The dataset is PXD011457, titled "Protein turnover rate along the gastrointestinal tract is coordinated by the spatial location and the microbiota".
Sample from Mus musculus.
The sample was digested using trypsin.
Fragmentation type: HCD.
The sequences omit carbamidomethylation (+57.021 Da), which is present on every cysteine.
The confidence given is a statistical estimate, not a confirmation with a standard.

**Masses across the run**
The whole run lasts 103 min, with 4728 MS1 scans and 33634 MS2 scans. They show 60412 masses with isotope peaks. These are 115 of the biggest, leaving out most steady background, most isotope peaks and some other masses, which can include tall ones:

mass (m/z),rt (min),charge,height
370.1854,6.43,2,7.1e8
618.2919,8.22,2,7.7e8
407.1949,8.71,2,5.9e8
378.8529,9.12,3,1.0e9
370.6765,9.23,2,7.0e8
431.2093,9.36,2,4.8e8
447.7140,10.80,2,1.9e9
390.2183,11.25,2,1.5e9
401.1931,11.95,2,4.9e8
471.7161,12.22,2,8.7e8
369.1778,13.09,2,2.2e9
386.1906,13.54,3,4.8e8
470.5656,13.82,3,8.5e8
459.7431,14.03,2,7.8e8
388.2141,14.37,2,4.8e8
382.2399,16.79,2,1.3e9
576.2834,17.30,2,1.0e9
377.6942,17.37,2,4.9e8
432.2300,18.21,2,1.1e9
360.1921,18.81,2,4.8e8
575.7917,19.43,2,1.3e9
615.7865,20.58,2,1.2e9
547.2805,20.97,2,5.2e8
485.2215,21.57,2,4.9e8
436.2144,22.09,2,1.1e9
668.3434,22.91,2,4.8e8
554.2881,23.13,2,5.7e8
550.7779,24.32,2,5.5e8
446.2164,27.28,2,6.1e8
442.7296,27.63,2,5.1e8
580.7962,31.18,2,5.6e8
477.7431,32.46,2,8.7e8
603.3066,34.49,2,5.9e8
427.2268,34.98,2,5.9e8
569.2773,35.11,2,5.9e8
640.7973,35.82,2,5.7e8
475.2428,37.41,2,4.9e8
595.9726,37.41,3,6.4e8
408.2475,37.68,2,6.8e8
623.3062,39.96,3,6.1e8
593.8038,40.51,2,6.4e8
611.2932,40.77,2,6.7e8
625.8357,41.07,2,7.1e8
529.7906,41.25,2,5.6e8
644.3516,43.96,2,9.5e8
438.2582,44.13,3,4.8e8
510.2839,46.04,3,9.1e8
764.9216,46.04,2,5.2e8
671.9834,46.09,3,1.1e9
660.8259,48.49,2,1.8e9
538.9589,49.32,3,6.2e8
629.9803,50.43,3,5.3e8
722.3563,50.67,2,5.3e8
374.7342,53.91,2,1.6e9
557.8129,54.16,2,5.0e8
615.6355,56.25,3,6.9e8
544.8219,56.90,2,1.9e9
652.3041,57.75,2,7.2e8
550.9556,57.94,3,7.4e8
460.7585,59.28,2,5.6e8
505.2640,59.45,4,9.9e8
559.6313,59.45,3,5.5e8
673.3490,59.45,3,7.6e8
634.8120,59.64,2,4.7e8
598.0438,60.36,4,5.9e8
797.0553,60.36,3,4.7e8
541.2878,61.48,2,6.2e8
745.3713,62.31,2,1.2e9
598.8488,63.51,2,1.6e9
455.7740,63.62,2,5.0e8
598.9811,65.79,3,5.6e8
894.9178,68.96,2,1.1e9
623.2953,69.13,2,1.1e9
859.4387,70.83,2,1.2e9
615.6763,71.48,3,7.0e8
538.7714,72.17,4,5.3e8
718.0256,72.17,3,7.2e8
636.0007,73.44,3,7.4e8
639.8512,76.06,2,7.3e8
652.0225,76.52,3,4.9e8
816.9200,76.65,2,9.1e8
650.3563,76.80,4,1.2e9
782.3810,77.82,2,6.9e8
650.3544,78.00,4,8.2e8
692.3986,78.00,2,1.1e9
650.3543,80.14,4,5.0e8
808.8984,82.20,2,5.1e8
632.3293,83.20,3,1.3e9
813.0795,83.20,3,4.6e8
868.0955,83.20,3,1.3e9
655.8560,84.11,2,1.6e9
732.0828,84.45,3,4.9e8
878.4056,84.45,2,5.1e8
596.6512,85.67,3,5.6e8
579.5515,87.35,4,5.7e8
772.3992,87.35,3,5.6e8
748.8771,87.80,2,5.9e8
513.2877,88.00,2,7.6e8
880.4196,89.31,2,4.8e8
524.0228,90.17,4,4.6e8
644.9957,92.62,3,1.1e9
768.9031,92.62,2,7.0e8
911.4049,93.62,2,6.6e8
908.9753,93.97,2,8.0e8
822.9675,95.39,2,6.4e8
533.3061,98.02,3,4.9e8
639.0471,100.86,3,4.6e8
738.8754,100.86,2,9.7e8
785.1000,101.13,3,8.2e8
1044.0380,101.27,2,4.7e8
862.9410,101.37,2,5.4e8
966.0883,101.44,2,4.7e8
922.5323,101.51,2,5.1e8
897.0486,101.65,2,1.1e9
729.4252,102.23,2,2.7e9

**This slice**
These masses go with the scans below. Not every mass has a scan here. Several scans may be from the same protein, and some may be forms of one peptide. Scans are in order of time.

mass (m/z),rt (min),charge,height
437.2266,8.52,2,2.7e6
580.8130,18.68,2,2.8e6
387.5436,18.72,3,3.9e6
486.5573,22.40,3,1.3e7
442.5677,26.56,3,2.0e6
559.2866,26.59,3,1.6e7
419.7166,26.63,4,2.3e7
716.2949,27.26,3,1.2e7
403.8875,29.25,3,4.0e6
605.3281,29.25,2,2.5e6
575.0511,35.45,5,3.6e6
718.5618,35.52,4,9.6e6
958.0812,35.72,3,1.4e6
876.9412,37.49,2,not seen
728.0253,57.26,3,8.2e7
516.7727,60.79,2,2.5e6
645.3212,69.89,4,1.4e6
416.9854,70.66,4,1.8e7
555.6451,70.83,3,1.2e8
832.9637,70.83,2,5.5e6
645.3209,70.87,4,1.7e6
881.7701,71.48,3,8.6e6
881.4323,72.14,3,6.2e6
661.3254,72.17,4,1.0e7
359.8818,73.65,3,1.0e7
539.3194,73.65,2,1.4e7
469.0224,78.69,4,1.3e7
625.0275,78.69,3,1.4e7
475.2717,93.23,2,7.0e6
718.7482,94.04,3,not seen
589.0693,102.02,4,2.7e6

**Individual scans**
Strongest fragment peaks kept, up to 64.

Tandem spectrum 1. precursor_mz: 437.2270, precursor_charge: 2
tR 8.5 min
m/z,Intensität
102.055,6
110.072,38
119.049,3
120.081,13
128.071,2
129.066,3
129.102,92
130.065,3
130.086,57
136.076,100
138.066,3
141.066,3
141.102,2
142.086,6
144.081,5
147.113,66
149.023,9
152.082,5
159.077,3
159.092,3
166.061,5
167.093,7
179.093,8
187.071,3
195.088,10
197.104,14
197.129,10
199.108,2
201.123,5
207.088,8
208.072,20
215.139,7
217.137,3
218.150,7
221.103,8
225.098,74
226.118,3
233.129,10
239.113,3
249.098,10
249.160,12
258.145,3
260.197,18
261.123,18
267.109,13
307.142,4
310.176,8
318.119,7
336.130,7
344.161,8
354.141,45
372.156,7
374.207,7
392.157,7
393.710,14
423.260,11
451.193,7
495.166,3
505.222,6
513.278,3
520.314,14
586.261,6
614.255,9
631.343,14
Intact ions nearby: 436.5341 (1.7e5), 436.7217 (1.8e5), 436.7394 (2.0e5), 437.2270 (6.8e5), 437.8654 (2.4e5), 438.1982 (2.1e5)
Labelled peaks:
147.11 y1 +K
260.20 y2 +L
423.26 y3 +Y
520.31 y4 +P
393.71 y6(2+) +HE
225.10 b2 +SH
354.14 b3 +E
451.19 b4 +P
614.26 b5 +Y
129.10 y1-H2O
130.09 y1-NH3
631.34 y5-H2O
207.09 b2-H2O
336.13 b3-H2O
197.10 a2
586.26 a5
233.13 int PY-CO
239.11 int HE-CO
249.10 int HE-H2O
261.12 int PY
267.11 int HE
374.21 int PYL
102.06 imm(E)
110.07 imm(H)
136.08 imm(Y)
Sequence: SHEPYLK [firm]

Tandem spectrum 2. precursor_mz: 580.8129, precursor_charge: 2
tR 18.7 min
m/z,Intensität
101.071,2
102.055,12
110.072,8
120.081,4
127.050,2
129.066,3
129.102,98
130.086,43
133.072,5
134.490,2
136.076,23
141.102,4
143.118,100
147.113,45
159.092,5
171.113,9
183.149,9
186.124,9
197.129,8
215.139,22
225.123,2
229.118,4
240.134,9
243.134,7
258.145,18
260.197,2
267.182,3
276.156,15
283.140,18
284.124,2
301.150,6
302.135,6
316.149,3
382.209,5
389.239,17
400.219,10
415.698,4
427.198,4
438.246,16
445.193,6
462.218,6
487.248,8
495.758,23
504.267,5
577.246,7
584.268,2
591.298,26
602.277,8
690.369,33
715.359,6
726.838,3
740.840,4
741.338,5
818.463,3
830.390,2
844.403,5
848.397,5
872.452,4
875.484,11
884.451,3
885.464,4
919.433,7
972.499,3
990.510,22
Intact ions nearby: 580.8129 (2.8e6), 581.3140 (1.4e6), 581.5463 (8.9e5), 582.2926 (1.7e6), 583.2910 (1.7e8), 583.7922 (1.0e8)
Labelled peaks:
147.11 y1 +K
276.16 y2 +E
389.24 y3 +L
504.27 y4 +D
591.30 y5 +S
690.37 y6 +V
818.46 y7 +K
875.48 y8 +G
438.25 y8(2+)
990.51 y9 +N[Deamidated]
495.76 y9(2+)
171.11 b2 +GL
885.46 b9
129.10 y1-H2O
130.09 y1-NH3
972.50 y9-H2O
143.12 a2
258.15 a3
186.12 int GK
215.14 int LE-CO
225.12 int LE-H2O
229.12 int LN[Deamidated]
243.13 int LE
284.12 int VSD-H2O
301.15 int N[Deamidated]GK
302.14 int VSD
316.15 int SDL
400.22 int N[Deamidated]GKV
445.19 int SDLE
102.06 imm(E)
Sequence: GLN[Deamidated]GKVSDLEK [firm]

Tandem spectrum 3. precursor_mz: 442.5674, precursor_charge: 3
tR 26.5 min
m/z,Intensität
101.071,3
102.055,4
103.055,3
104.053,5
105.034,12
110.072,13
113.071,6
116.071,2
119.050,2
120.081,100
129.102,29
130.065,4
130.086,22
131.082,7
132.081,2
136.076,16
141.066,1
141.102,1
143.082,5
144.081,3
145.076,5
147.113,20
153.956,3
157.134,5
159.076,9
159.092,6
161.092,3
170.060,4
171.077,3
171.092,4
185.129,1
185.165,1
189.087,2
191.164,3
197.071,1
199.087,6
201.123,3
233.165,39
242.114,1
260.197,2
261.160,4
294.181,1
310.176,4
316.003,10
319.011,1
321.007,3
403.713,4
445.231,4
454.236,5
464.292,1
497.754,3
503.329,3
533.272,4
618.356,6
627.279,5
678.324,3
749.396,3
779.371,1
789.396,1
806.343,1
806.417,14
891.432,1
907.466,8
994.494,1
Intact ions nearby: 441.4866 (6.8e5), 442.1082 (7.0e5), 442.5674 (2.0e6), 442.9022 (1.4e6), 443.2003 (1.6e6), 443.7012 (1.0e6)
Labelled peaks:
147.11 y1 +K
260.20 y2 +L
503.33 y4 +RS
618.36 y5 +D
749.40 y6 +M
806.42 y7 +G
403.71 y7(2+)
907.47 y8 +T
454.24 y8(2+)
994.49 y9 +S
497.75 y9(2+)
533.27 y10(2+) +A
261.16 b2 +FI
129.10 y1-H2O
130.09 y1-NH3
789.40 y7-NH3
445.23 y8-H2O(2+)
233.17 a2
131.08 int AS-CO
141.07 int AS-H2O
157.13 int IA-CO
159.08 int AS
161.09 int ST-CO
171.08 int ST-H2O
185.13 int IA
189.09 int ST
201.12 int SL
104.05 imm(M)
120.08 imm(F)
Sequence: FIASTGMDRSLK [firm]

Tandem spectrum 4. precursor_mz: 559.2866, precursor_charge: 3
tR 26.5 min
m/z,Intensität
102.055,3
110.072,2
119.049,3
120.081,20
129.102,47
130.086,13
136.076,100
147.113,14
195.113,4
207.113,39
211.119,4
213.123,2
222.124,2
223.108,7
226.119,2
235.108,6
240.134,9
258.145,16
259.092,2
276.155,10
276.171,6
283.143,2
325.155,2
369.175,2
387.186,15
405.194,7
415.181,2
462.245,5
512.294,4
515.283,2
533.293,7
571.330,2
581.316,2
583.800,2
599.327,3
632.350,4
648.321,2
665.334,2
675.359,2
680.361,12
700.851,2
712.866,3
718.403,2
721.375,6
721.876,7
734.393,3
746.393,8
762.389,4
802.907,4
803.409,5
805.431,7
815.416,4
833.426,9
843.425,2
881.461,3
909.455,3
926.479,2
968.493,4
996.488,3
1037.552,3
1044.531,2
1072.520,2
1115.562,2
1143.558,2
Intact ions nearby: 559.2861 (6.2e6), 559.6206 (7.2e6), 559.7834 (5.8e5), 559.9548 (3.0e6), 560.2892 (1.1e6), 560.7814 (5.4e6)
Labelled peaks:
147.11 y1 +K
276.16 y2 +E
405.19 y3 +E
533.29 y4 +K
680.36 y5 +F
843.43 y6 +Y
721.38 y12(2+)
802.91 y13(2+) +Y
235.11 b2 +AY
462.25 b4 +AR
632.35 b6 +IG
746.39 b7 +N
833.43 b8 +S
996.49 b9 +Y
1143.56 b10 +F
700.85 b12(2+) +KE
129.10 y1-H2O
130.09 y1-NH3
258.15 y2-H2O
387.19 y3-H2O
515.28 y4-H2O
712.87 y12-NH3(2+)
815.42 b8-H2O
207.11 a2
718.40 a7
805.43 a8
968.49 a9
1115.56 a10
259.09 int EE
276.17 int FK
102.06 imm(E)
120.08 imm(F)
136.08 imm(Y)
721.88 y12(2+)+i
803.41 y13(2+)+i
Sequence: AYARIGNSYFKEEK [firm]

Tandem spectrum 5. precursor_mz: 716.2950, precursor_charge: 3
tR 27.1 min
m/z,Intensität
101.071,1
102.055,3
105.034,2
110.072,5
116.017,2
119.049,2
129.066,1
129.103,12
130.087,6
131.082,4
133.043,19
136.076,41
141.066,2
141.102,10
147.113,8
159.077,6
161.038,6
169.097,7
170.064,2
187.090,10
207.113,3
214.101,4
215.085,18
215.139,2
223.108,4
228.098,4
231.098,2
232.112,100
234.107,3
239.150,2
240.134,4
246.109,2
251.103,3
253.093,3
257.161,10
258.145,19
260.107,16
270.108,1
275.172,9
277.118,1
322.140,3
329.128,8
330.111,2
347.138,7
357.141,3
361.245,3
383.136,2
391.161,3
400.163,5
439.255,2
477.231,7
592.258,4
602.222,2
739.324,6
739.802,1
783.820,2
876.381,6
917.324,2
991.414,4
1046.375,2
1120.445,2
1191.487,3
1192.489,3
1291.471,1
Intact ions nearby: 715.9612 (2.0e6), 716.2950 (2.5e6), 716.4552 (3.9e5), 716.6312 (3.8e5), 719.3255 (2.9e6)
Labelled peaks:
147.11 y1 +K
275.17 y2 +Q
477.23 y4 +SD
592.26 y5 +D
739.32 y6 +F
876.38 y7 +H
991.41 y8 +D
1120.45 y9 +E
1191.49 y10 +A
739.80 y13(2+) +GTE
260.11 b2 +CV
347.14 b3 +S
129.10 y1-H2O
130.09 y1-NH3
257.16 y2-H2O
258.15 y2-NH3
187.09 y3-NH3(2+)
329.13 b3-H2O
400.16 b4-H2O
133.04 a1
232.11 a2
131.08 int SA-CO
141.07 int SA-H2O
159.08 int SA
223.11 int YS-CO
228.10 int SGT-H2O
231.10 int TE
246.11 int SGT
251.10 int YS
253.09 int DH
322.14 int SAY
101.07 imm(Q)
102.06 imm(E)
110.07 imm(H)
136.08 imm(Y)
1192.49 y10+i
Sequence: CVSAYSGTEAEDHFDSDQK selected as M+1 [firm]

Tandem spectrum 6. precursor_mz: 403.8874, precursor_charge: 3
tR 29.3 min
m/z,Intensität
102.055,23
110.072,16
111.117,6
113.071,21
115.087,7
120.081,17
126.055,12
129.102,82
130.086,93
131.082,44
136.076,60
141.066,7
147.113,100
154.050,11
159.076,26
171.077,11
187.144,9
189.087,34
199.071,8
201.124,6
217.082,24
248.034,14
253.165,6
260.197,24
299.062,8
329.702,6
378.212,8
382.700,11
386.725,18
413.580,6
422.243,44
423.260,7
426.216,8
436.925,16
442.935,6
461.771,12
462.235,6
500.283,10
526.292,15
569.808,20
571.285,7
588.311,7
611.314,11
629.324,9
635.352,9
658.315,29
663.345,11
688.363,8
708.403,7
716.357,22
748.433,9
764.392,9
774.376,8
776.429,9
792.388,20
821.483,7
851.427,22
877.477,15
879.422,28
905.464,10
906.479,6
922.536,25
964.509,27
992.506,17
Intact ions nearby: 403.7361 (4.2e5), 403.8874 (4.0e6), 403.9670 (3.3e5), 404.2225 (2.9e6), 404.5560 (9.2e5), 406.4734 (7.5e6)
Labelled peaks:
147.11 y1 +K
260.20 y2 +L
423.26 y3 +Y
708.40 y5 +RE
821.48 y6 +L
922.54 y7 +T
461.77 y7(2+)
526.29 y8(2+) +E
569.81 y9(2+) +S
159.08 b2 +AS
129.10 y1-H2O
130.09 y1-NH3
141.07 b2-H2O
131.08 a2
500.28 int ETLR
102.06 imm(E)
136.08 imm(Y)
Sequence: ASETLREYLK [firm]

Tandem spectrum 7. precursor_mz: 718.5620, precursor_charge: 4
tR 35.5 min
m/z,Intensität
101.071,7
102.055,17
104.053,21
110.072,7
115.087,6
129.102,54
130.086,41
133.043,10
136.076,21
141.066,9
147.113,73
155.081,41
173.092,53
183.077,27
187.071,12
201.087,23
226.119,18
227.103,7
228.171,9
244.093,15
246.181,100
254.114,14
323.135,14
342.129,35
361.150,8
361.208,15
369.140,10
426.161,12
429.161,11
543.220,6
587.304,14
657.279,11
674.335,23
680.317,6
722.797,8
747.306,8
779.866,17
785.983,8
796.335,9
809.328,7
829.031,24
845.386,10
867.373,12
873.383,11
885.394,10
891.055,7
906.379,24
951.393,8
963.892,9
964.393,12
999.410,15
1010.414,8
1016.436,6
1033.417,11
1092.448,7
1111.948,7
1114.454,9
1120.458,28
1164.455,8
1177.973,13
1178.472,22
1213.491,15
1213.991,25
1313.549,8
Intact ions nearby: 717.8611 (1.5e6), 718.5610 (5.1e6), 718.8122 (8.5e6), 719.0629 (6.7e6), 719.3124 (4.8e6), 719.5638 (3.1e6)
Labelled peaks:
147.11 y1 +K
246.18 y2 +V
361.21 y3 +D
587.30 y5 +PE
674.34 y6 +S
680.32 y11(2+)
779.87 y13(2+) +AQ
845.39 y14(2+) +M
829.03 y20(3+)
867.37 y21(3+) +D
891.06 y22(3+) +A
201.09 b2 +EA
129.10 y1-H2O
130.09 y1-NH3
228.17 y2-H2O
183.08 b2-H2O
254.11 b3-H2O
369.14 b4-H2O
426.16 b5-H2O
873.38 b8-H2O
1033.42 b9-H2O
1164.46 b10-H2O
102.06 a1
173.09 a2
187.07 int AD
227.10 int PE
244.09 int ADG
342.13 int PED
429.16 int DSPE
101.07 imm(Q)
104.05 imm(M)
110.07 imm(H)
133.04 imm(C(cam))
136.08 imm(Y)
Sequence: EAADGYQRCMMAQYNRHDSPEDVK [good]

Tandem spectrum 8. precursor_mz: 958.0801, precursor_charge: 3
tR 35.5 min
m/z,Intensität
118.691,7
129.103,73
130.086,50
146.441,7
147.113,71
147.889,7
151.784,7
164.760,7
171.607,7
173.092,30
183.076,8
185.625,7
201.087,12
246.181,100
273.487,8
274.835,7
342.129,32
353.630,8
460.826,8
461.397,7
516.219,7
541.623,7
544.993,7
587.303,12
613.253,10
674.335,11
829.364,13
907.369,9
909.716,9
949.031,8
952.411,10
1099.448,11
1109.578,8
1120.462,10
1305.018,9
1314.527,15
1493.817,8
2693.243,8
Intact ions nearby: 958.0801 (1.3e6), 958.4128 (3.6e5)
Labelled peaks:
147.11 y1 +K
246.18 y2 +V
587.30 y5 +PED
674.34 y6 +S
201.09 b2 +EA
1099.45 b18(2+)
129.10 y1-H2O
130.09 y1-NH3
183.08 b2-H2O
1305.02 b22-NH3(2+)
173.09 a2
342.13 int PED
Sequence: EAADGYQRCMMAQYNRHDSPEDVK selected as M+1 [tentative]

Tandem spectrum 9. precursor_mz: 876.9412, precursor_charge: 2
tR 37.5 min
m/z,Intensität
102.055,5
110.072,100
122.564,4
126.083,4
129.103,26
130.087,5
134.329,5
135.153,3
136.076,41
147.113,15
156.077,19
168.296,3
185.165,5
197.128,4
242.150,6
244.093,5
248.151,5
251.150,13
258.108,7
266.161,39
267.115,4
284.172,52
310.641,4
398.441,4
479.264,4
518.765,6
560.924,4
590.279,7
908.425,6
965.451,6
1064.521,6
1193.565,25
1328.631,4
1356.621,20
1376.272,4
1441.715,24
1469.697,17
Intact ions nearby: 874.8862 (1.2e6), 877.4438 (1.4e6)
Labelled peaks:
147.11 y1 +K
284.17 y2 +H
908.43 b7
965.45 b8 +G
1064.52 b9 +V
1193.57 b10 +E
1356.62 b11 +Y
1469.70 b12 +I
129.10 y1-H2O
130.09 y1-NH3
266.16 y2-H2O
267.12 a2
1328.63 a11
1441.72 a12
242.15 int QI
251.15 int IH
102.06 imm(E)
110.07 imm(H)
136.08 imm(Y)
Sequence: YMRQISEGVEYIHK [firm]

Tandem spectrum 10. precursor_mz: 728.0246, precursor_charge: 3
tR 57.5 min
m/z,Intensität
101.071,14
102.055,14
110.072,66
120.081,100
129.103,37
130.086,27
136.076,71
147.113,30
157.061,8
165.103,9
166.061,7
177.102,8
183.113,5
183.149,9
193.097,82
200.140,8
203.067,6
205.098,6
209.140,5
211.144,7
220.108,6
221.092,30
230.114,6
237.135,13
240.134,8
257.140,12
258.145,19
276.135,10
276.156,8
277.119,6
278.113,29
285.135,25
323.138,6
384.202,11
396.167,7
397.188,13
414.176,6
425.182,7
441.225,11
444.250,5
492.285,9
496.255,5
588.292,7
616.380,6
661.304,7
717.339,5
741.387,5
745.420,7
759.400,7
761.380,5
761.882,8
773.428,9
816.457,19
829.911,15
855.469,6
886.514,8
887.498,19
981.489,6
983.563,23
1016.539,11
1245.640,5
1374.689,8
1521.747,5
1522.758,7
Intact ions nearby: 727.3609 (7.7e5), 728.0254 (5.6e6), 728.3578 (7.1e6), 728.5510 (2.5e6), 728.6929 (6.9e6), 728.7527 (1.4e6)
Labelled peaks:
147.11 y1 +K
276.16 y2 +E
616.38 y5 +RAI
745.42 y6 +E
816.46 y7 +A
887.50 y8 +A
444.25 y8(2+)
1016.54 y9 +E
1245.64 y11 +TQ
1374.69 y12 +E
1521.75 y13 +F
761.38 y13(2+)
829.91 y14(2+) +H
981.49 y17(2+) +GFV
221.09 b2 +GY
278.11 b3 +G
425.18 b4 +F
661.30 b6 +VH
129.10 y1-H2O
130.09 y1-NH3
258.15 y2-H2O
193.10 a2
397.19 a4
177.10 int GF-CO
205.10 int GF
209.14 int VH-CO
230.11 int TQ
237.14 int VH
257.14 int HF-CO
277.12 int FE
285.14 int HF
384.20 int FVH
396.17 int HFE-H2O
414.18 int HFE
441.23 int GFVH
101.07 imm(Q)
102.06 imm(E)
110.07 imm(H)
120.08 imm(F)
136.08 imm(Y)
761.88 y13(2+)+i
1522.76 y13+i
Sequence: GYGFVHFETQEAAERAIEK [firm]

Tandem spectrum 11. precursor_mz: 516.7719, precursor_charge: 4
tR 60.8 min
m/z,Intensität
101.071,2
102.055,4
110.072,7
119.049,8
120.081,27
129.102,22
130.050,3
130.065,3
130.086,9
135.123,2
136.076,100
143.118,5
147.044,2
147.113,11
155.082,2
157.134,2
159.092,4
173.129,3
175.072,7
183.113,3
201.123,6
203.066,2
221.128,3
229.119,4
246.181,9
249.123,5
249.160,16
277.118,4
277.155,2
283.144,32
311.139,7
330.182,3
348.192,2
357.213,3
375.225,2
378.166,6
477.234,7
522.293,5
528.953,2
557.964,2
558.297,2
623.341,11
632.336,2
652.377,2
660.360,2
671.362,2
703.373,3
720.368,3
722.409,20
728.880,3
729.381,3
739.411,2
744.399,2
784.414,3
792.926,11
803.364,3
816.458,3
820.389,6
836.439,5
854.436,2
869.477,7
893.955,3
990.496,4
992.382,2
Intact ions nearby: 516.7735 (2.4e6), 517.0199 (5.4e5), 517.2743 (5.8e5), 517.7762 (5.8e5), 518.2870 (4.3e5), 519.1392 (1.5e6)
Labelled peaks:
147.11 y1 +K
660.36 y5
820.39 y6 +C
990.50 y8 +GL
744.40 y12(2+)
792.93 y13(2+) +P
528.95 y13(3+)
836.44 y14(2+) +S
557.96 y14(3+)
893.96 y15(2+) +D
277.16 b2 +YL
129.10 y1-H2O
130.09 y1-NH3
803.36 y6-NH3
671.36 y11-NH3(2+)
784.41 y13-NH3(2+)
249.16 a2
175.07 int DS-CO
201.12 int LD-CO
203.07 int DS
229.12 int LD
652.38 int PERLVG
102.06 imm(E)
136.08 imm(Y)
159.09 imm(W)
558.30 y14(3+)+i
Sequence: YLDSPERLVGLCGRWNK selected as M+1 [good]

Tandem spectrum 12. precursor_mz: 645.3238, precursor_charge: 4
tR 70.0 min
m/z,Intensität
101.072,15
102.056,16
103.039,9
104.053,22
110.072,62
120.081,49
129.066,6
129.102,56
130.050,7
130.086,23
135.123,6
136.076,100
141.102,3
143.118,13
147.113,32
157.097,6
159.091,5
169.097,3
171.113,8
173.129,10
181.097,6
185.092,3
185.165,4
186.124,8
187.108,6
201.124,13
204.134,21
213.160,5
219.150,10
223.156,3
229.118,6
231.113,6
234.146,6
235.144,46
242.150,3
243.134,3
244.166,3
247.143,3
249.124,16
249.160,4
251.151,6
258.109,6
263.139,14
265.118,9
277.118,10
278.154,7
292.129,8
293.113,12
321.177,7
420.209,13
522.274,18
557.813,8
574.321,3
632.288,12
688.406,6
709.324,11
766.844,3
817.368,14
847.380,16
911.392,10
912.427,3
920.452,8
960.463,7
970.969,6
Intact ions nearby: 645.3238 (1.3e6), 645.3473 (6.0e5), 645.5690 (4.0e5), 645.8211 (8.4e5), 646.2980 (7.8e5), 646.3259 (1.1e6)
Labelled peaks:
147.11 y1 +K
204.13 y2 +G
420.21 y4 +TN[Deamidated]
632.29 y6 +PD
847.38 y9 +GAS
960.46 y10 +L
920.45 y18(2+)
970.97 y19(2+) +T
263.14 b2 +VY
129.10 y1-H2O
130.09 y1-NH3
186.12 y2-H2O
187.11 y2-NH3
235.14 a2
101.07 int GA-CO
129.07 int GA
143.12 int LG-CO
157.10 int SP-CO
171.11 int LG
173.13 int VT-CO
185.09 int SP
201.12 int VT
219.15 int FV-CO
223.16 int HL-CO
242.15 int LGA
247.14 int FV
249.12 int EF-CO
251.15 int HL
265.12 int YE-CO
277.12 int EF
293.11 int YE
102.06 imm(E)
110.07 imm(H)
120.08 imm(F)
136.08 imm(Y)
Sequence: VYEFVTPGARDFVHLGASPDTN[Deamidated]GK [good]

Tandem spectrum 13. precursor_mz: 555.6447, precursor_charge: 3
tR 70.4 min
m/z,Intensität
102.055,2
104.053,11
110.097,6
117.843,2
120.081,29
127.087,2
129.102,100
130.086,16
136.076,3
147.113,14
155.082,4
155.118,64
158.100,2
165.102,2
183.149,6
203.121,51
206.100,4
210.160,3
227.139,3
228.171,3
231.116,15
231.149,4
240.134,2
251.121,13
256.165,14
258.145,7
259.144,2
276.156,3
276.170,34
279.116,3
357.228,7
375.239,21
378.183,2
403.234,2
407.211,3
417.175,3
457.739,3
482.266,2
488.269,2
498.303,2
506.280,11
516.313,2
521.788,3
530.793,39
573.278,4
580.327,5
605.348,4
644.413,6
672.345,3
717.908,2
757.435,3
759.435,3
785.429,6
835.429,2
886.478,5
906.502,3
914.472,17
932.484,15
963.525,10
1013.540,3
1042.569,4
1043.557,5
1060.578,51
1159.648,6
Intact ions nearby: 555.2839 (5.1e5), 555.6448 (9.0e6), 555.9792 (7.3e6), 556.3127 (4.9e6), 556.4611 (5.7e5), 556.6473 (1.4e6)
Labelled peaks:
147.11 y1 +K
276.16 y2 +E
644.41 y5 +RVL
963.53 y8 +GFD
482.27 y8(2+)
1060.58 y9 +P
530.79 y9(2+)
1159.65 y10 +V
580.33 y10(2+)
717.91 y12(2+) +FK
231.12 b2 +VM
378.18 b3 +F
506.28 b4 +K
605.35 b5 +V
129.10 y1-H2O
130.09 y1-NH3
258.15 y2-H2O
1042.57 y9-H2O
1043.56 y9-NH3
521.79 y9-H2O(2+)
488.27 b4-H2O
203.12 a2
127.09 int PG-CO
155.08 int PG
228.17 int KV
251.12 int MF-CO
276.17 int FK
279.12 int MF
375.24 int FKV
407.21 int MFK
417.18 int PGFD
498.30 int RVLE
573.28 int PGFDR
672.35 int PGFDRV
102.06 imm(E)
104.05 imm(M)
120.08 imm(F)
Sequence: VMFKVPGFDRVLEK [firm]

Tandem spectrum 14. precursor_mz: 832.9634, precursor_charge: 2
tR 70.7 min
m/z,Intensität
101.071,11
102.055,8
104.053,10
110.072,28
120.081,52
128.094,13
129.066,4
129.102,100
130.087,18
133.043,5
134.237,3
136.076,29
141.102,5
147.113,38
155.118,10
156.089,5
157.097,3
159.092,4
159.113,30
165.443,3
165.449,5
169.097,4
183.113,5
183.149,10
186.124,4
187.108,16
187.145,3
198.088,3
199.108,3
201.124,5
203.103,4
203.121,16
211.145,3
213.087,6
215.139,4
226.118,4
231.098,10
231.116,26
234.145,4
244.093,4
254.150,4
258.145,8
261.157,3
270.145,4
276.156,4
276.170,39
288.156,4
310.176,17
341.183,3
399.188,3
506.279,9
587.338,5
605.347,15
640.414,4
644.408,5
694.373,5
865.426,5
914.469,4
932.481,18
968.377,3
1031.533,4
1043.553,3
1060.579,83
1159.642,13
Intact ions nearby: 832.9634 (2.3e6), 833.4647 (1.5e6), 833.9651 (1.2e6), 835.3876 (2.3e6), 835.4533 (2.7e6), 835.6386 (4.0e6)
The same neutral mass as scan 13, in a different charge state and at about the same time. Recurring here: that scan's b2, b4, b5, y1, y2, y5, y9 and y10.
Labelled peaks:
147.11 y1 +K
276.16 y2 +E
644.41 y5 +RVL
1060.58 y9
1159.64 y10 +V
231.12 b2 +VM
506.28 b4 +FK
605.35 b5 +V
129.10 y1-H2O
130.09 y1-NH3
258.15 y2-H2O
1043.55 y9-NH3
587.34 b5-H2O
203.12 a2
254.15 int VPG
102.06 imm(E)
104.05 imm(M)
120.08 imm(F)
Sequence: VMFKVPGFDRVLEK [good]

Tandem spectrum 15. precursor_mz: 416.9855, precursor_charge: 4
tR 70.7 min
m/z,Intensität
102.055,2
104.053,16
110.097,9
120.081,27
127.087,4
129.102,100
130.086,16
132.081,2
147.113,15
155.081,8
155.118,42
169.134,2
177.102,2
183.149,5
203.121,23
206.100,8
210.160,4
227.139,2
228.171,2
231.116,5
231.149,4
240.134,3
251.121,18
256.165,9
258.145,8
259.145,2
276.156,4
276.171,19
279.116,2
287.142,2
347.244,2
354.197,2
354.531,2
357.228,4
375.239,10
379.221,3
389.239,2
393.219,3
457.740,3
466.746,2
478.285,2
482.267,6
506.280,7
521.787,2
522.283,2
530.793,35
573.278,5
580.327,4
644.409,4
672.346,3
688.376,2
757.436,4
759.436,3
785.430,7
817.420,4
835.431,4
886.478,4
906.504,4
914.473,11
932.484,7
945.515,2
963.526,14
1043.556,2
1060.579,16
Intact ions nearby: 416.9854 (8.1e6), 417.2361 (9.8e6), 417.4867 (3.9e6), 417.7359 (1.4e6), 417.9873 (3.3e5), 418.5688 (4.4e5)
Same neutral mass as scan 13, at another charge and at about the same time. Shared peaks include that scan's y1, y2, y5, y8, y8(2+), y9, y9(2+) and y10(2+).
Labelled peaks:
147.11 y1 +K
276.16 y2 +E
389.24 y3 +L
644.41 y5 +RV
963.53 y8 +GFD
482.27 y8(2+)
1060.58 y9 +P
530.79 y9(2+)
354.20 y9(3+)
580.33 y10(2+) +V
231.12 b2 +VM
506.28 b4 +FK
129.10 y1-H2O
130.09 y1-NH3
258.15 y2-H2O
945.52 y8-H2O
1043.56 y9-NH3
521.79 y9-H2O(2+)
522.28 y9-NH3(2+)
203.12 a2
478.29 a4
375.24 int FKV
573.28 int PGFDR
672.35 int PGFDRV
102.06 imm(E)
104.05 imm(M)
120.08 imm(F)
354.53 y9(3+)+i
Sequence: VMFKVPGFDRVLEK [firm]

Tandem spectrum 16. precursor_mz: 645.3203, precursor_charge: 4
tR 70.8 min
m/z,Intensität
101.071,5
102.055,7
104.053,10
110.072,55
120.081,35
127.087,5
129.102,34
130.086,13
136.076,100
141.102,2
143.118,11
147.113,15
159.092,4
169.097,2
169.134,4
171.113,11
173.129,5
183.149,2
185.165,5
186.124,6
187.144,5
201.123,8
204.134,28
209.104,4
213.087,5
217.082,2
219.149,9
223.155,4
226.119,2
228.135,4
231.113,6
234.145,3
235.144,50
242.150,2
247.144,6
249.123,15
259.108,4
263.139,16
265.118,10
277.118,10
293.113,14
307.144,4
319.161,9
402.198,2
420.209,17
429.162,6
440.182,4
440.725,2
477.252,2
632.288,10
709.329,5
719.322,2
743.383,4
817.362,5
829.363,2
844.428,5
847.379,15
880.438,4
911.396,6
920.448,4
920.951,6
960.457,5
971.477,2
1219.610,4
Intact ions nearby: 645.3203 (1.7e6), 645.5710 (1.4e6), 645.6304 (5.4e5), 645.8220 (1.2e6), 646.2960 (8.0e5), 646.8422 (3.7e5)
The same precursor as scan 12. Shared peaks include that scan's b2, y1, y2, y4, y6, y9, y10 and y18(2+).
Labelled peaks:
147.11 y1 +K
204.13 y2 +G
319.16 y3 +N[Deamidated]
420.21 y4 +T
632.29 y6 +PD
719.32 y7 +S
847.38 y9 +GA
960.46 y10 +L
920.45 y18(2+)
263.14 b2 +VY
129.10 y1-H2O
130.09 y1-NH3
186.12 y2-H2O
402.20 y4-H2O
829.36 y9-H2O
235.14 a2
143.12 int LG-CO
171.11 int LG
173.13 int VT-CO
201.12 int VT
213.09 int PD
217.08 int DT
219.15 int FV-CO
226.12 int PGA
242.15 int LGA
247.14 int FV
249.12 int EF-CO
259.11 int EF-H2O
265.12 int YE-CO
277.12 int EF
293.11 int YE
429.16 int PDTN[Deamidated]
440.18 int YEF
102.06 imm(E)
110.07 imm(H)
120.08 imm(F)
136.08 imm(Y)
920.95 y18(2+)+i
Sequence: VYEFVTPGARDFVHLGASPDTN[Deamidated]GK [good]

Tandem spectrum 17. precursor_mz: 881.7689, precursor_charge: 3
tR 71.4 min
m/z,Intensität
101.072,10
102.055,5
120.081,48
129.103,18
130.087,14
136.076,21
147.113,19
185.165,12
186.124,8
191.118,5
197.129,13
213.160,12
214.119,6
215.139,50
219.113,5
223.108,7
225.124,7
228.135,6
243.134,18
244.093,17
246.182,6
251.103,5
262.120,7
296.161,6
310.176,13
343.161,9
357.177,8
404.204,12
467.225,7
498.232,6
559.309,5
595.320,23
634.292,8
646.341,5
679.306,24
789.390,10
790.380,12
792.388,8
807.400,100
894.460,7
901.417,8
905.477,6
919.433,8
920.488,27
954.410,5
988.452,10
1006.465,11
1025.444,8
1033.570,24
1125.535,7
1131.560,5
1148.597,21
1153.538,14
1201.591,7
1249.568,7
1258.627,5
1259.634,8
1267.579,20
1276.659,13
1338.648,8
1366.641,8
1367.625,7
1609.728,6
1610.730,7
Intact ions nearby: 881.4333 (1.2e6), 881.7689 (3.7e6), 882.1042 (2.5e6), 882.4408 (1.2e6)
Labelled peaks:
147.11 y1 +K
310.18 y2 +Y
595.32 y4 +RE
807.40 y6 +PD
404.20 y6(2+)
920.49 y7 +L
1033.57 y8 +L
1148.60 y9 +D
1276.66 y10 +Q
243.13 b2 +EL
919.43 b8
1006.47 b9 +S
1153.54 b10 +F
1267.58 b11 +N
634.29 b11(2+)
1366.64 b12 +V
1609.73 b14 +QD
129.10 y1-H2O
130.09 y1-NH3
789.39 y6-H2O
790.38 y6-NH3
1131.56 y9-NH3
1259.63 y10-NH3
225.12 b2-H2O
296.16 b3-H2O
357.18 b6-H2O(2+)
901.42 b8-H2O
988.45 b9-H2O
1249.57 b11-H2O
102.06 a1
215.14 a2
1125.54 a10
1338.65 a12
186.12 int NV-CO
214.12 int NV
228.14 int VQ
244.09 int QD
262.12 int FN
343.16 int VQD
498.23 int PDRE
101.07 imm(Q)
120.08 imm(F)
136.08 imm(Y)
1610.73 b14+i
Sequence: ELATCRSTSFNVQDLLPDREYK selected as M+1 [firm]

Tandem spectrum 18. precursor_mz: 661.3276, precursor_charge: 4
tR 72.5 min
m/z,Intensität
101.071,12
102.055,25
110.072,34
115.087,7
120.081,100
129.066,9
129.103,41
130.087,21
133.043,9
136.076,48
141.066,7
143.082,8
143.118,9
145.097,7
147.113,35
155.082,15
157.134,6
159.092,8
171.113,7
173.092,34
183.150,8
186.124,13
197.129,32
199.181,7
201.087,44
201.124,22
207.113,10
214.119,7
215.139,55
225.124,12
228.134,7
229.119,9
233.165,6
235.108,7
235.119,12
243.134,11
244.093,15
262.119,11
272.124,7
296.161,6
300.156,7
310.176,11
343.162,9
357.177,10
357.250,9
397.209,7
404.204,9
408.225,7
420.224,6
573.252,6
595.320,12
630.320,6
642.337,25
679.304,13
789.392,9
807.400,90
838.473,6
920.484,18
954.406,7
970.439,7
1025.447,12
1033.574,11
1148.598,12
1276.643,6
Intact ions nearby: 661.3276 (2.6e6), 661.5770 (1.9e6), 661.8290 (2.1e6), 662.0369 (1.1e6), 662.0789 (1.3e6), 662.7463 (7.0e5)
Labelled peaks:
147.11 y1 +K
310.18 y2 +Y
595.32 y4 +RE
807.40 y6 +PD
404.20 y6(2+)
920.48 y7 +L
1033.57 y8 +L
1148.60 y9 +D
1276.64 y10 +Q
243.13 b2 +EL
129.10 y1-H2O
130.09 y1-NH3
789.39 y6-H2O
630.32 y10-NH3(2+)
225.12 b2-H2O
296.16 b3-H2O
397.21 b4-H2O
357.18 b6-H2O(2+)
102.06 a1
215.14 a2
145.10 int AT-CO
155.08 int AT-H2O
173.09 int AT
186.12 int NV-CO
201.12 int DL-CO
207.11 int SF-CO
214.12 int NV
228.13 int VQ
229.12 int DL
235.11 int SF
244.09 int QD
262.12 int FN
343.16 int VQD
101.07 imm(Q)
120.08 imm(F)
133.04 imm(C(cam))
136.08 imm(Y)
Sequence: ELATCRSTSFNVQDLLPDREYK [good]

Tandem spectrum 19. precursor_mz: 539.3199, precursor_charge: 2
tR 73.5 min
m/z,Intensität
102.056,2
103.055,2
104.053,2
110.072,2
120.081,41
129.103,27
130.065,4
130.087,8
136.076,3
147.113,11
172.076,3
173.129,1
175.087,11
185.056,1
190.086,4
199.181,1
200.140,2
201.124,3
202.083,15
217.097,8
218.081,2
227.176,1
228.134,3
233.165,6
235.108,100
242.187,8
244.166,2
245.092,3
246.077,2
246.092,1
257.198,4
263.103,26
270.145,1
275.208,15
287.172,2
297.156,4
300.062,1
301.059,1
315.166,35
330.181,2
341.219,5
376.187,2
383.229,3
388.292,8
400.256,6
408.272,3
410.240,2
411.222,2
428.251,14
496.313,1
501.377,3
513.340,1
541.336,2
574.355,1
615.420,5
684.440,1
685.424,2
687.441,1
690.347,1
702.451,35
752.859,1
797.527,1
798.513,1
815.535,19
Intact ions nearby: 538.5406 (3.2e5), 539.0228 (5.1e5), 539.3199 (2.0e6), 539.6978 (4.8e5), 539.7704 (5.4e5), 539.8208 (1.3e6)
Labelled peaks:
147.11 y1 +K
275.21 y2 +K
388.29 y3 +L
501.38 y4 +L
615.42 y5 +N
702.45 y6 +S
815.54 y7 +I
408.27 y7(2+)
263.10 b2 +DF
376.19 b3 +I
690.35 b6 +SNL
129.10 y1-H2O
130.09 y1-NH3
257.20 y2-H2O
684.44 y6-H2O
685.42 y6-NH3
797.53 y7-H2O
798.51 y7-NH3
245.09 b2-H2O
235.11 a2
173.13 int IS-CO
199.18 int LL-CO
200.14 int NL-CO
201.12 int IS
202.08 int SN
227.18 int LL
228.13 int NL
242.19 int LK
297.16 int ISN-H2O
315.17 int ISN
341.22 int NLL
428.25 int ISNL
120.08 imm(F)
Sequence: DFISNLLKK [firm]

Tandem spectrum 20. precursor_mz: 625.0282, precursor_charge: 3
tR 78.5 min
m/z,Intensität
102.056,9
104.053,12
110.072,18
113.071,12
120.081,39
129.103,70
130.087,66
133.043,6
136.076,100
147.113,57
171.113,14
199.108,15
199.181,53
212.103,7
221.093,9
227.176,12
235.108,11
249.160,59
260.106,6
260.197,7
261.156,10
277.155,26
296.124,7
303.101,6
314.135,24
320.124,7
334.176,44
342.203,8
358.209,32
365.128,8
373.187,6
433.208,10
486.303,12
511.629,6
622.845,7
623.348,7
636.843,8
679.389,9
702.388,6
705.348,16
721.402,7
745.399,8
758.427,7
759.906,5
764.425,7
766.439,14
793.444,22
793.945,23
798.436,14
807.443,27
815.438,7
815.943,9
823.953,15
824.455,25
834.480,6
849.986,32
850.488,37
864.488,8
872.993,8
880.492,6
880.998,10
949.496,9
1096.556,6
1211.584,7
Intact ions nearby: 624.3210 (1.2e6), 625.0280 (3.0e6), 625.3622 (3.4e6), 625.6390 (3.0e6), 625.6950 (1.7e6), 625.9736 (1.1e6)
Labelled peaks:
147.11 y1 +K
260.20 y2 +L
766.44 y14(2+)
823.95 y15(2+) +D
880.49 y16(2+) +I
227.18 b2 +LI
342.20 b3 +D
807.44 b15(2+)
129.10 y1-H2O
130.09 y1-NH3
815.44 y15-NH3(2+)
798.44 b15-H2O(2+)
199.18 a2
320.12 int DFG
433.21 int IDFG
102.06 imm(E)
120.08 imm(F)
815.94 y15-NH3(2+)+i
824.46 y15(2+)+i
881.00 y16(2+)+i
Sequence: LIDFGLARRLENAGSLK [good]
Probable co-eluting peptide: LYGMPTDFGFCVKPNK (3+, m/z 625.31): y2 261.16, b2 277.16, b3 334.18, y3 358.21, y4 486.30, y6 745.40, y8 949.50, y9 1096.56, y10 1211.58

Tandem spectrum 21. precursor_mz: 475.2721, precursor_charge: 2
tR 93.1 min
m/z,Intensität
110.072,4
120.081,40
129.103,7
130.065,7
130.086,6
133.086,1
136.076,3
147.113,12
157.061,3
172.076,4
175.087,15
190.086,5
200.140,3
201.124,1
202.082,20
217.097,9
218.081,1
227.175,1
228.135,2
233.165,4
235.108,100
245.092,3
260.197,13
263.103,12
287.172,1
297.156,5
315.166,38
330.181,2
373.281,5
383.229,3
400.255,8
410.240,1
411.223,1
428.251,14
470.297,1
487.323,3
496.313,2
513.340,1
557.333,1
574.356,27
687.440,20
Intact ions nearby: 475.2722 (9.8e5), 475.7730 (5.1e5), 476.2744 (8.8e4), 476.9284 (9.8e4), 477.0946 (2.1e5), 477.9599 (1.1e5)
Relative to scan 19, the neutral mass is about 128.10 Da lighter. Shared peaks include scan 19's b2 and y1. Shifted by that mass: scan 19's y3 to 260.20 (y2 here), y4 to 373.28 (y3 here), y5 to 487.32 (y4 here), y6 to 574.36 (y5 here), y7 to 687.44 (y6 here).
Labelled peaks:
147.11 y1 +K
260.20 y2 +L
373.28 y3 +L
487.32 y4 +N
574.36 y5 +S
687.44 y6 +I
263.10 b2 +DF
129.10 y1-H2O
130.09 y1-NH3
470.30 y4-NH3
557.33 y5-NH3
245.09 b2-H2O
235.11 a2
200.14 int NL-CO
201.12 int IS
202.08 int SN
227.18 int LL
228.14 int NL
297.16 int ISN-H2O
315.17 int ISN
428.25 int ISNL
120.08 imm(F)
Sequence: DFISNLLK [firm]

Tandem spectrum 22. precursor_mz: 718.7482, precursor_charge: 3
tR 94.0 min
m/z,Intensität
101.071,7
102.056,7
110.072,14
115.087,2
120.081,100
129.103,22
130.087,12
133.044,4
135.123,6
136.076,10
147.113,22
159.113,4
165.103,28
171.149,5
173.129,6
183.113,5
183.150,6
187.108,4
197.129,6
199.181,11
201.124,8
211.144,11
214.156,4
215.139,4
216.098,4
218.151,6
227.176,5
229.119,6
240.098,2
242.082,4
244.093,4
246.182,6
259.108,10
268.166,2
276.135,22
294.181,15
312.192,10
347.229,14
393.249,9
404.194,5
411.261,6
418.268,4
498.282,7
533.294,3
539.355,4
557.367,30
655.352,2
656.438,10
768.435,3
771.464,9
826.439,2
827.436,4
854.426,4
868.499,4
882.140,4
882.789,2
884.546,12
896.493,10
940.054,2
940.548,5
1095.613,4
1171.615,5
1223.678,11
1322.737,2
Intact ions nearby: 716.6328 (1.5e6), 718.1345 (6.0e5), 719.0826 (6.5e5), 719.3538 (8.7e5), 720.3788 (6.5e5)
Labelled peaks:
147.11 y1 +K
246.18 y2 +V
347.23 y3 +T
557.37 y5 +PL
656.44 y6 +V
771.46 y7 +D
884.55 y8 +L
940.05 y17(2+)
276.14 b2 +FQ
404.19 b3 +Q
1171.62 b10
129.10 y1-H2O
130.09 y1-NH3
539.36 y5-H2O
259.11 b2-NH3
173.13 int TV-CO
183.11 int TV-H2O
183.15 int PL-CO
197.13 int VP
201.12 int TV
211.14 int PL
215.14 int LT
216.10 int NE-CO
229.12 int EV
244.09 int NE
294.18 int PLT-H2O
312.19 int PLT
411.26 int VPLT
101.07 imm(Q)
102.06 imm(E)
120.08 imm(F)
940.55 y17(2+)+i
Sequence: FQQIVRGVNEVLDVPLTVK [firm]
Probable co-eluting peptide: ARQAAPCVLFFDELDSIAK (3+, m/z 717.70): y2 218.15, y4 418.27, b5 498.28, y5 533.29, b8 854.43

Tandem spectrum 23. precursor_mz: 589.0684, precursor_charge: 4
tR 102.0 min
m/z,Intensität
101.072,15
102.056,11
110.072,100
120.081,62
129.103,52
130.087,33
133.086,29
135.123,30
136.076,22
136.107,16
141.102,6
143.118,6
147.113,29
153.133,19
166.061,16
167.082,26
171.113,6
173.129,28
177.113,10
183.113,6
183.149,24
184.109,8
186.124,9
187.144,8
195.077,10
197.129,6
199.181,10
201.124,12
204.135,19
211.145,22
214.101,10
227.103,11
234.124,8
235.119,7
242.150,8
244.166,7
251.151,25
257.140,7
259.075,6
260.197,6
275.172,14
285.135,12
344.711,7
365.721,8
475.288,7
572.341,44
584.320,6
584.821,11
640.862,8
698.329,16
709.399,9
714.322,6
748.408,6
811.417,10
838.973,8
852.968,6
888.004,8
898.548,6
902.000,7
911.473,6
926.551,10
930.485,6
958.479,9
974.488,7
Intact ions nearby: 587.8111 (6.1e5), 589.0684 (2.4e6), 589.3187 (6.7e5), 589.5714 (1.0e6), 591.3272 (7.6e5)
Labelled peaks:
147.11 y1 +K
204.14 y2 +G
275.17 y3 +A
475.29 y5 +SL
572.34 y6 +P
709.40 y7 +H
911.47 y9 +AM
129.10 y1-H2O
130.09 y1-NH3
186.12 y2-H2O
259.08 b2-NH3
714.32 b6-NH3
748.41 b13-H2O(2+)
101.07 a1
242.15 int LAG
102.06 imm(E)
110.07 imm(H)
120.08 imm(F)
Sequence: QM[Oxidation]LGERLFPLIQAMHPSLAGK [tentative]; QMLGERLFPLIQAM[Oxidation]HPSLAGK [speculative]

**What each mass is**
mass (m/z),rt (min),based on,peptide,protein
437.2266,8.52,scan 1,SHEPYLK,Lipe
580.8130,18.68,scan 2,GLN[Deamidated]GKVSDLEK,Sptan1
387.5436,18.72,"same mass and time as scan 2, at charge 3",GLN[Deamidated]GKVSDLEK,Sptan1
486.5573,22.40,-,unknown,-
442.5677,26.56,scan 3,FIASTGMDRSLK,Prpf19
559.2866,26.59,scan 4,AYARIGNSYFKEEK,Stip1
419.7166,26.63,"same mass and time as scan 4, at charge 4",AYARIGNSYFKEEK,Stip1
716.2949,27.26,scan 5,CVSAYSGTEAEDHFDSDQK selected as M+1,Lipe
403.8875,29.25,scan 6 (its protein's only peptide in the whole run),ASETLREYLK,Vrk3 (rests on one peptide)
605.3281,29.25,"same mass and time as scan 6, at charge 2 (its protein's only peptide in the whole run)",ASETLREYLK,Vrk3 (rests on one peptide)
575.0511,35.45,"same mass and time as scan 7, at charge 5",EAADGYQRCMMAQYNRHDSPEDVK,Stip1
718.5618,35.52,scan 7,EAADGYQRCMMAQYNRHDSPEDVK,Stip1
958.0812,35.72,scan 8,EAADGYQRCMMAQYNRHDSPEDVK selected as M+1 (uncertain),"Stip1, if the peptide is right"
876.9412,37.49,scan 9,YMRQISEGVEYIHK,Mylk
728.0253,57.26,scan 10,GYGFVHFETQEAAERAIEK,Pabpc1
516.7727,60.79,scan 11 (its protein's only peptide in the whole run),YLDSPERLVGLCGRWNK selected as M+1,Vrk3 (rests on one peptide)
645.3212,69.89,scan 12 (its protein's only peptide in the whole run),VYEFVTPGARDFVHLGASPDTN[Deamidated]GK,Irf3 (rests on one peptide)
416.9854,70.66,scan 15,VMFKVPGFDRVLEK,Acot13
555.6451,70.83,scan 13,VMFKVPGFDRVLEK,Acot13
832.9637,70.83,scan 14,VMFKVPGFDRVLEK,Acot13
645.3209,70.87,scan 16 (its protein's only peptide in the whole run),VYEFVTPGARDFVHLGASPDTN[Deamidated]GK,Irf3 (rests on one peptide)
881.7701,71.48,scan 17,ELATCRSTSFNVQDLLPDREYK selected as M+1,Mylk
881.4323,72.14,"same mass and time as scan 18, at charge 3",ELATCRSTSFNVQDLLPDREYK,Mylk
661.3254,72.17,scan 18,ELATCRSTSFNVQDLLPDREYK,Mylk
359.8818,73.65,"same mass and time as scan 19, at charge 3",DFISNLLKK,Mylk
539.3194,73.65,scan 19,DFISNLLKK,Mylk
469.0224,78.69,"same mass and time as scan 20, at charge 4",LIDFGLARRLENAGSLK,Mylk
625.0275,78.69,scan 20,LIDFGLARRLENAGSLK,Mylk
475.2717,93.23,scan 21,DFISNLLK,Mylk
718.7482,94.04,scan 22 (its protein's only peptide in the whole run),FQQIVRGVNEVLDVPLTVK,Dus3l (rests on one peptide)
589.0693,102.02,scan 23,QM[Oxidation]LGERLFPLIQAMHPSLAGK (site uncertain),Pabpc1

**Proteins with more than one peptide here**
- Scans 1 and 5: 2 peptides of Hormone-sensitive lipase (Lipe, P54310). These scans cover residues 360-366 and 481-499 of its 759 residues.
- Scans 4 and 7: 2 peptides of Stress-induced-phosphoprotein 1 (Stip1, Q60864). These scans cover residues 302-315 and 463-486 of its 543 residues. Scan 8 may belong here too.
- Scans 6 and 11: 2 peptides of Serine/threonine-protein kinase VRK3 (Vrk3, Q8K3G5). These scans cover residues 386-412 of its 453 residues.
- Scans 9, 17, 18, 19, 20 and 21: 5 peptides of Myosin light chain kinase, smooth muscle (Mylk, Q6PDN3). These scans cover residues 1402-1423, 1587-1600, 1625-1641 and 1716-1724 of its 1941 residues.
- Scans 10 and 23: 2 peptides of Polyadenylate-binding protein 1 (Pabpc1, P29341). These scans cover residues 139-157 and 560-580 of its 636 residues.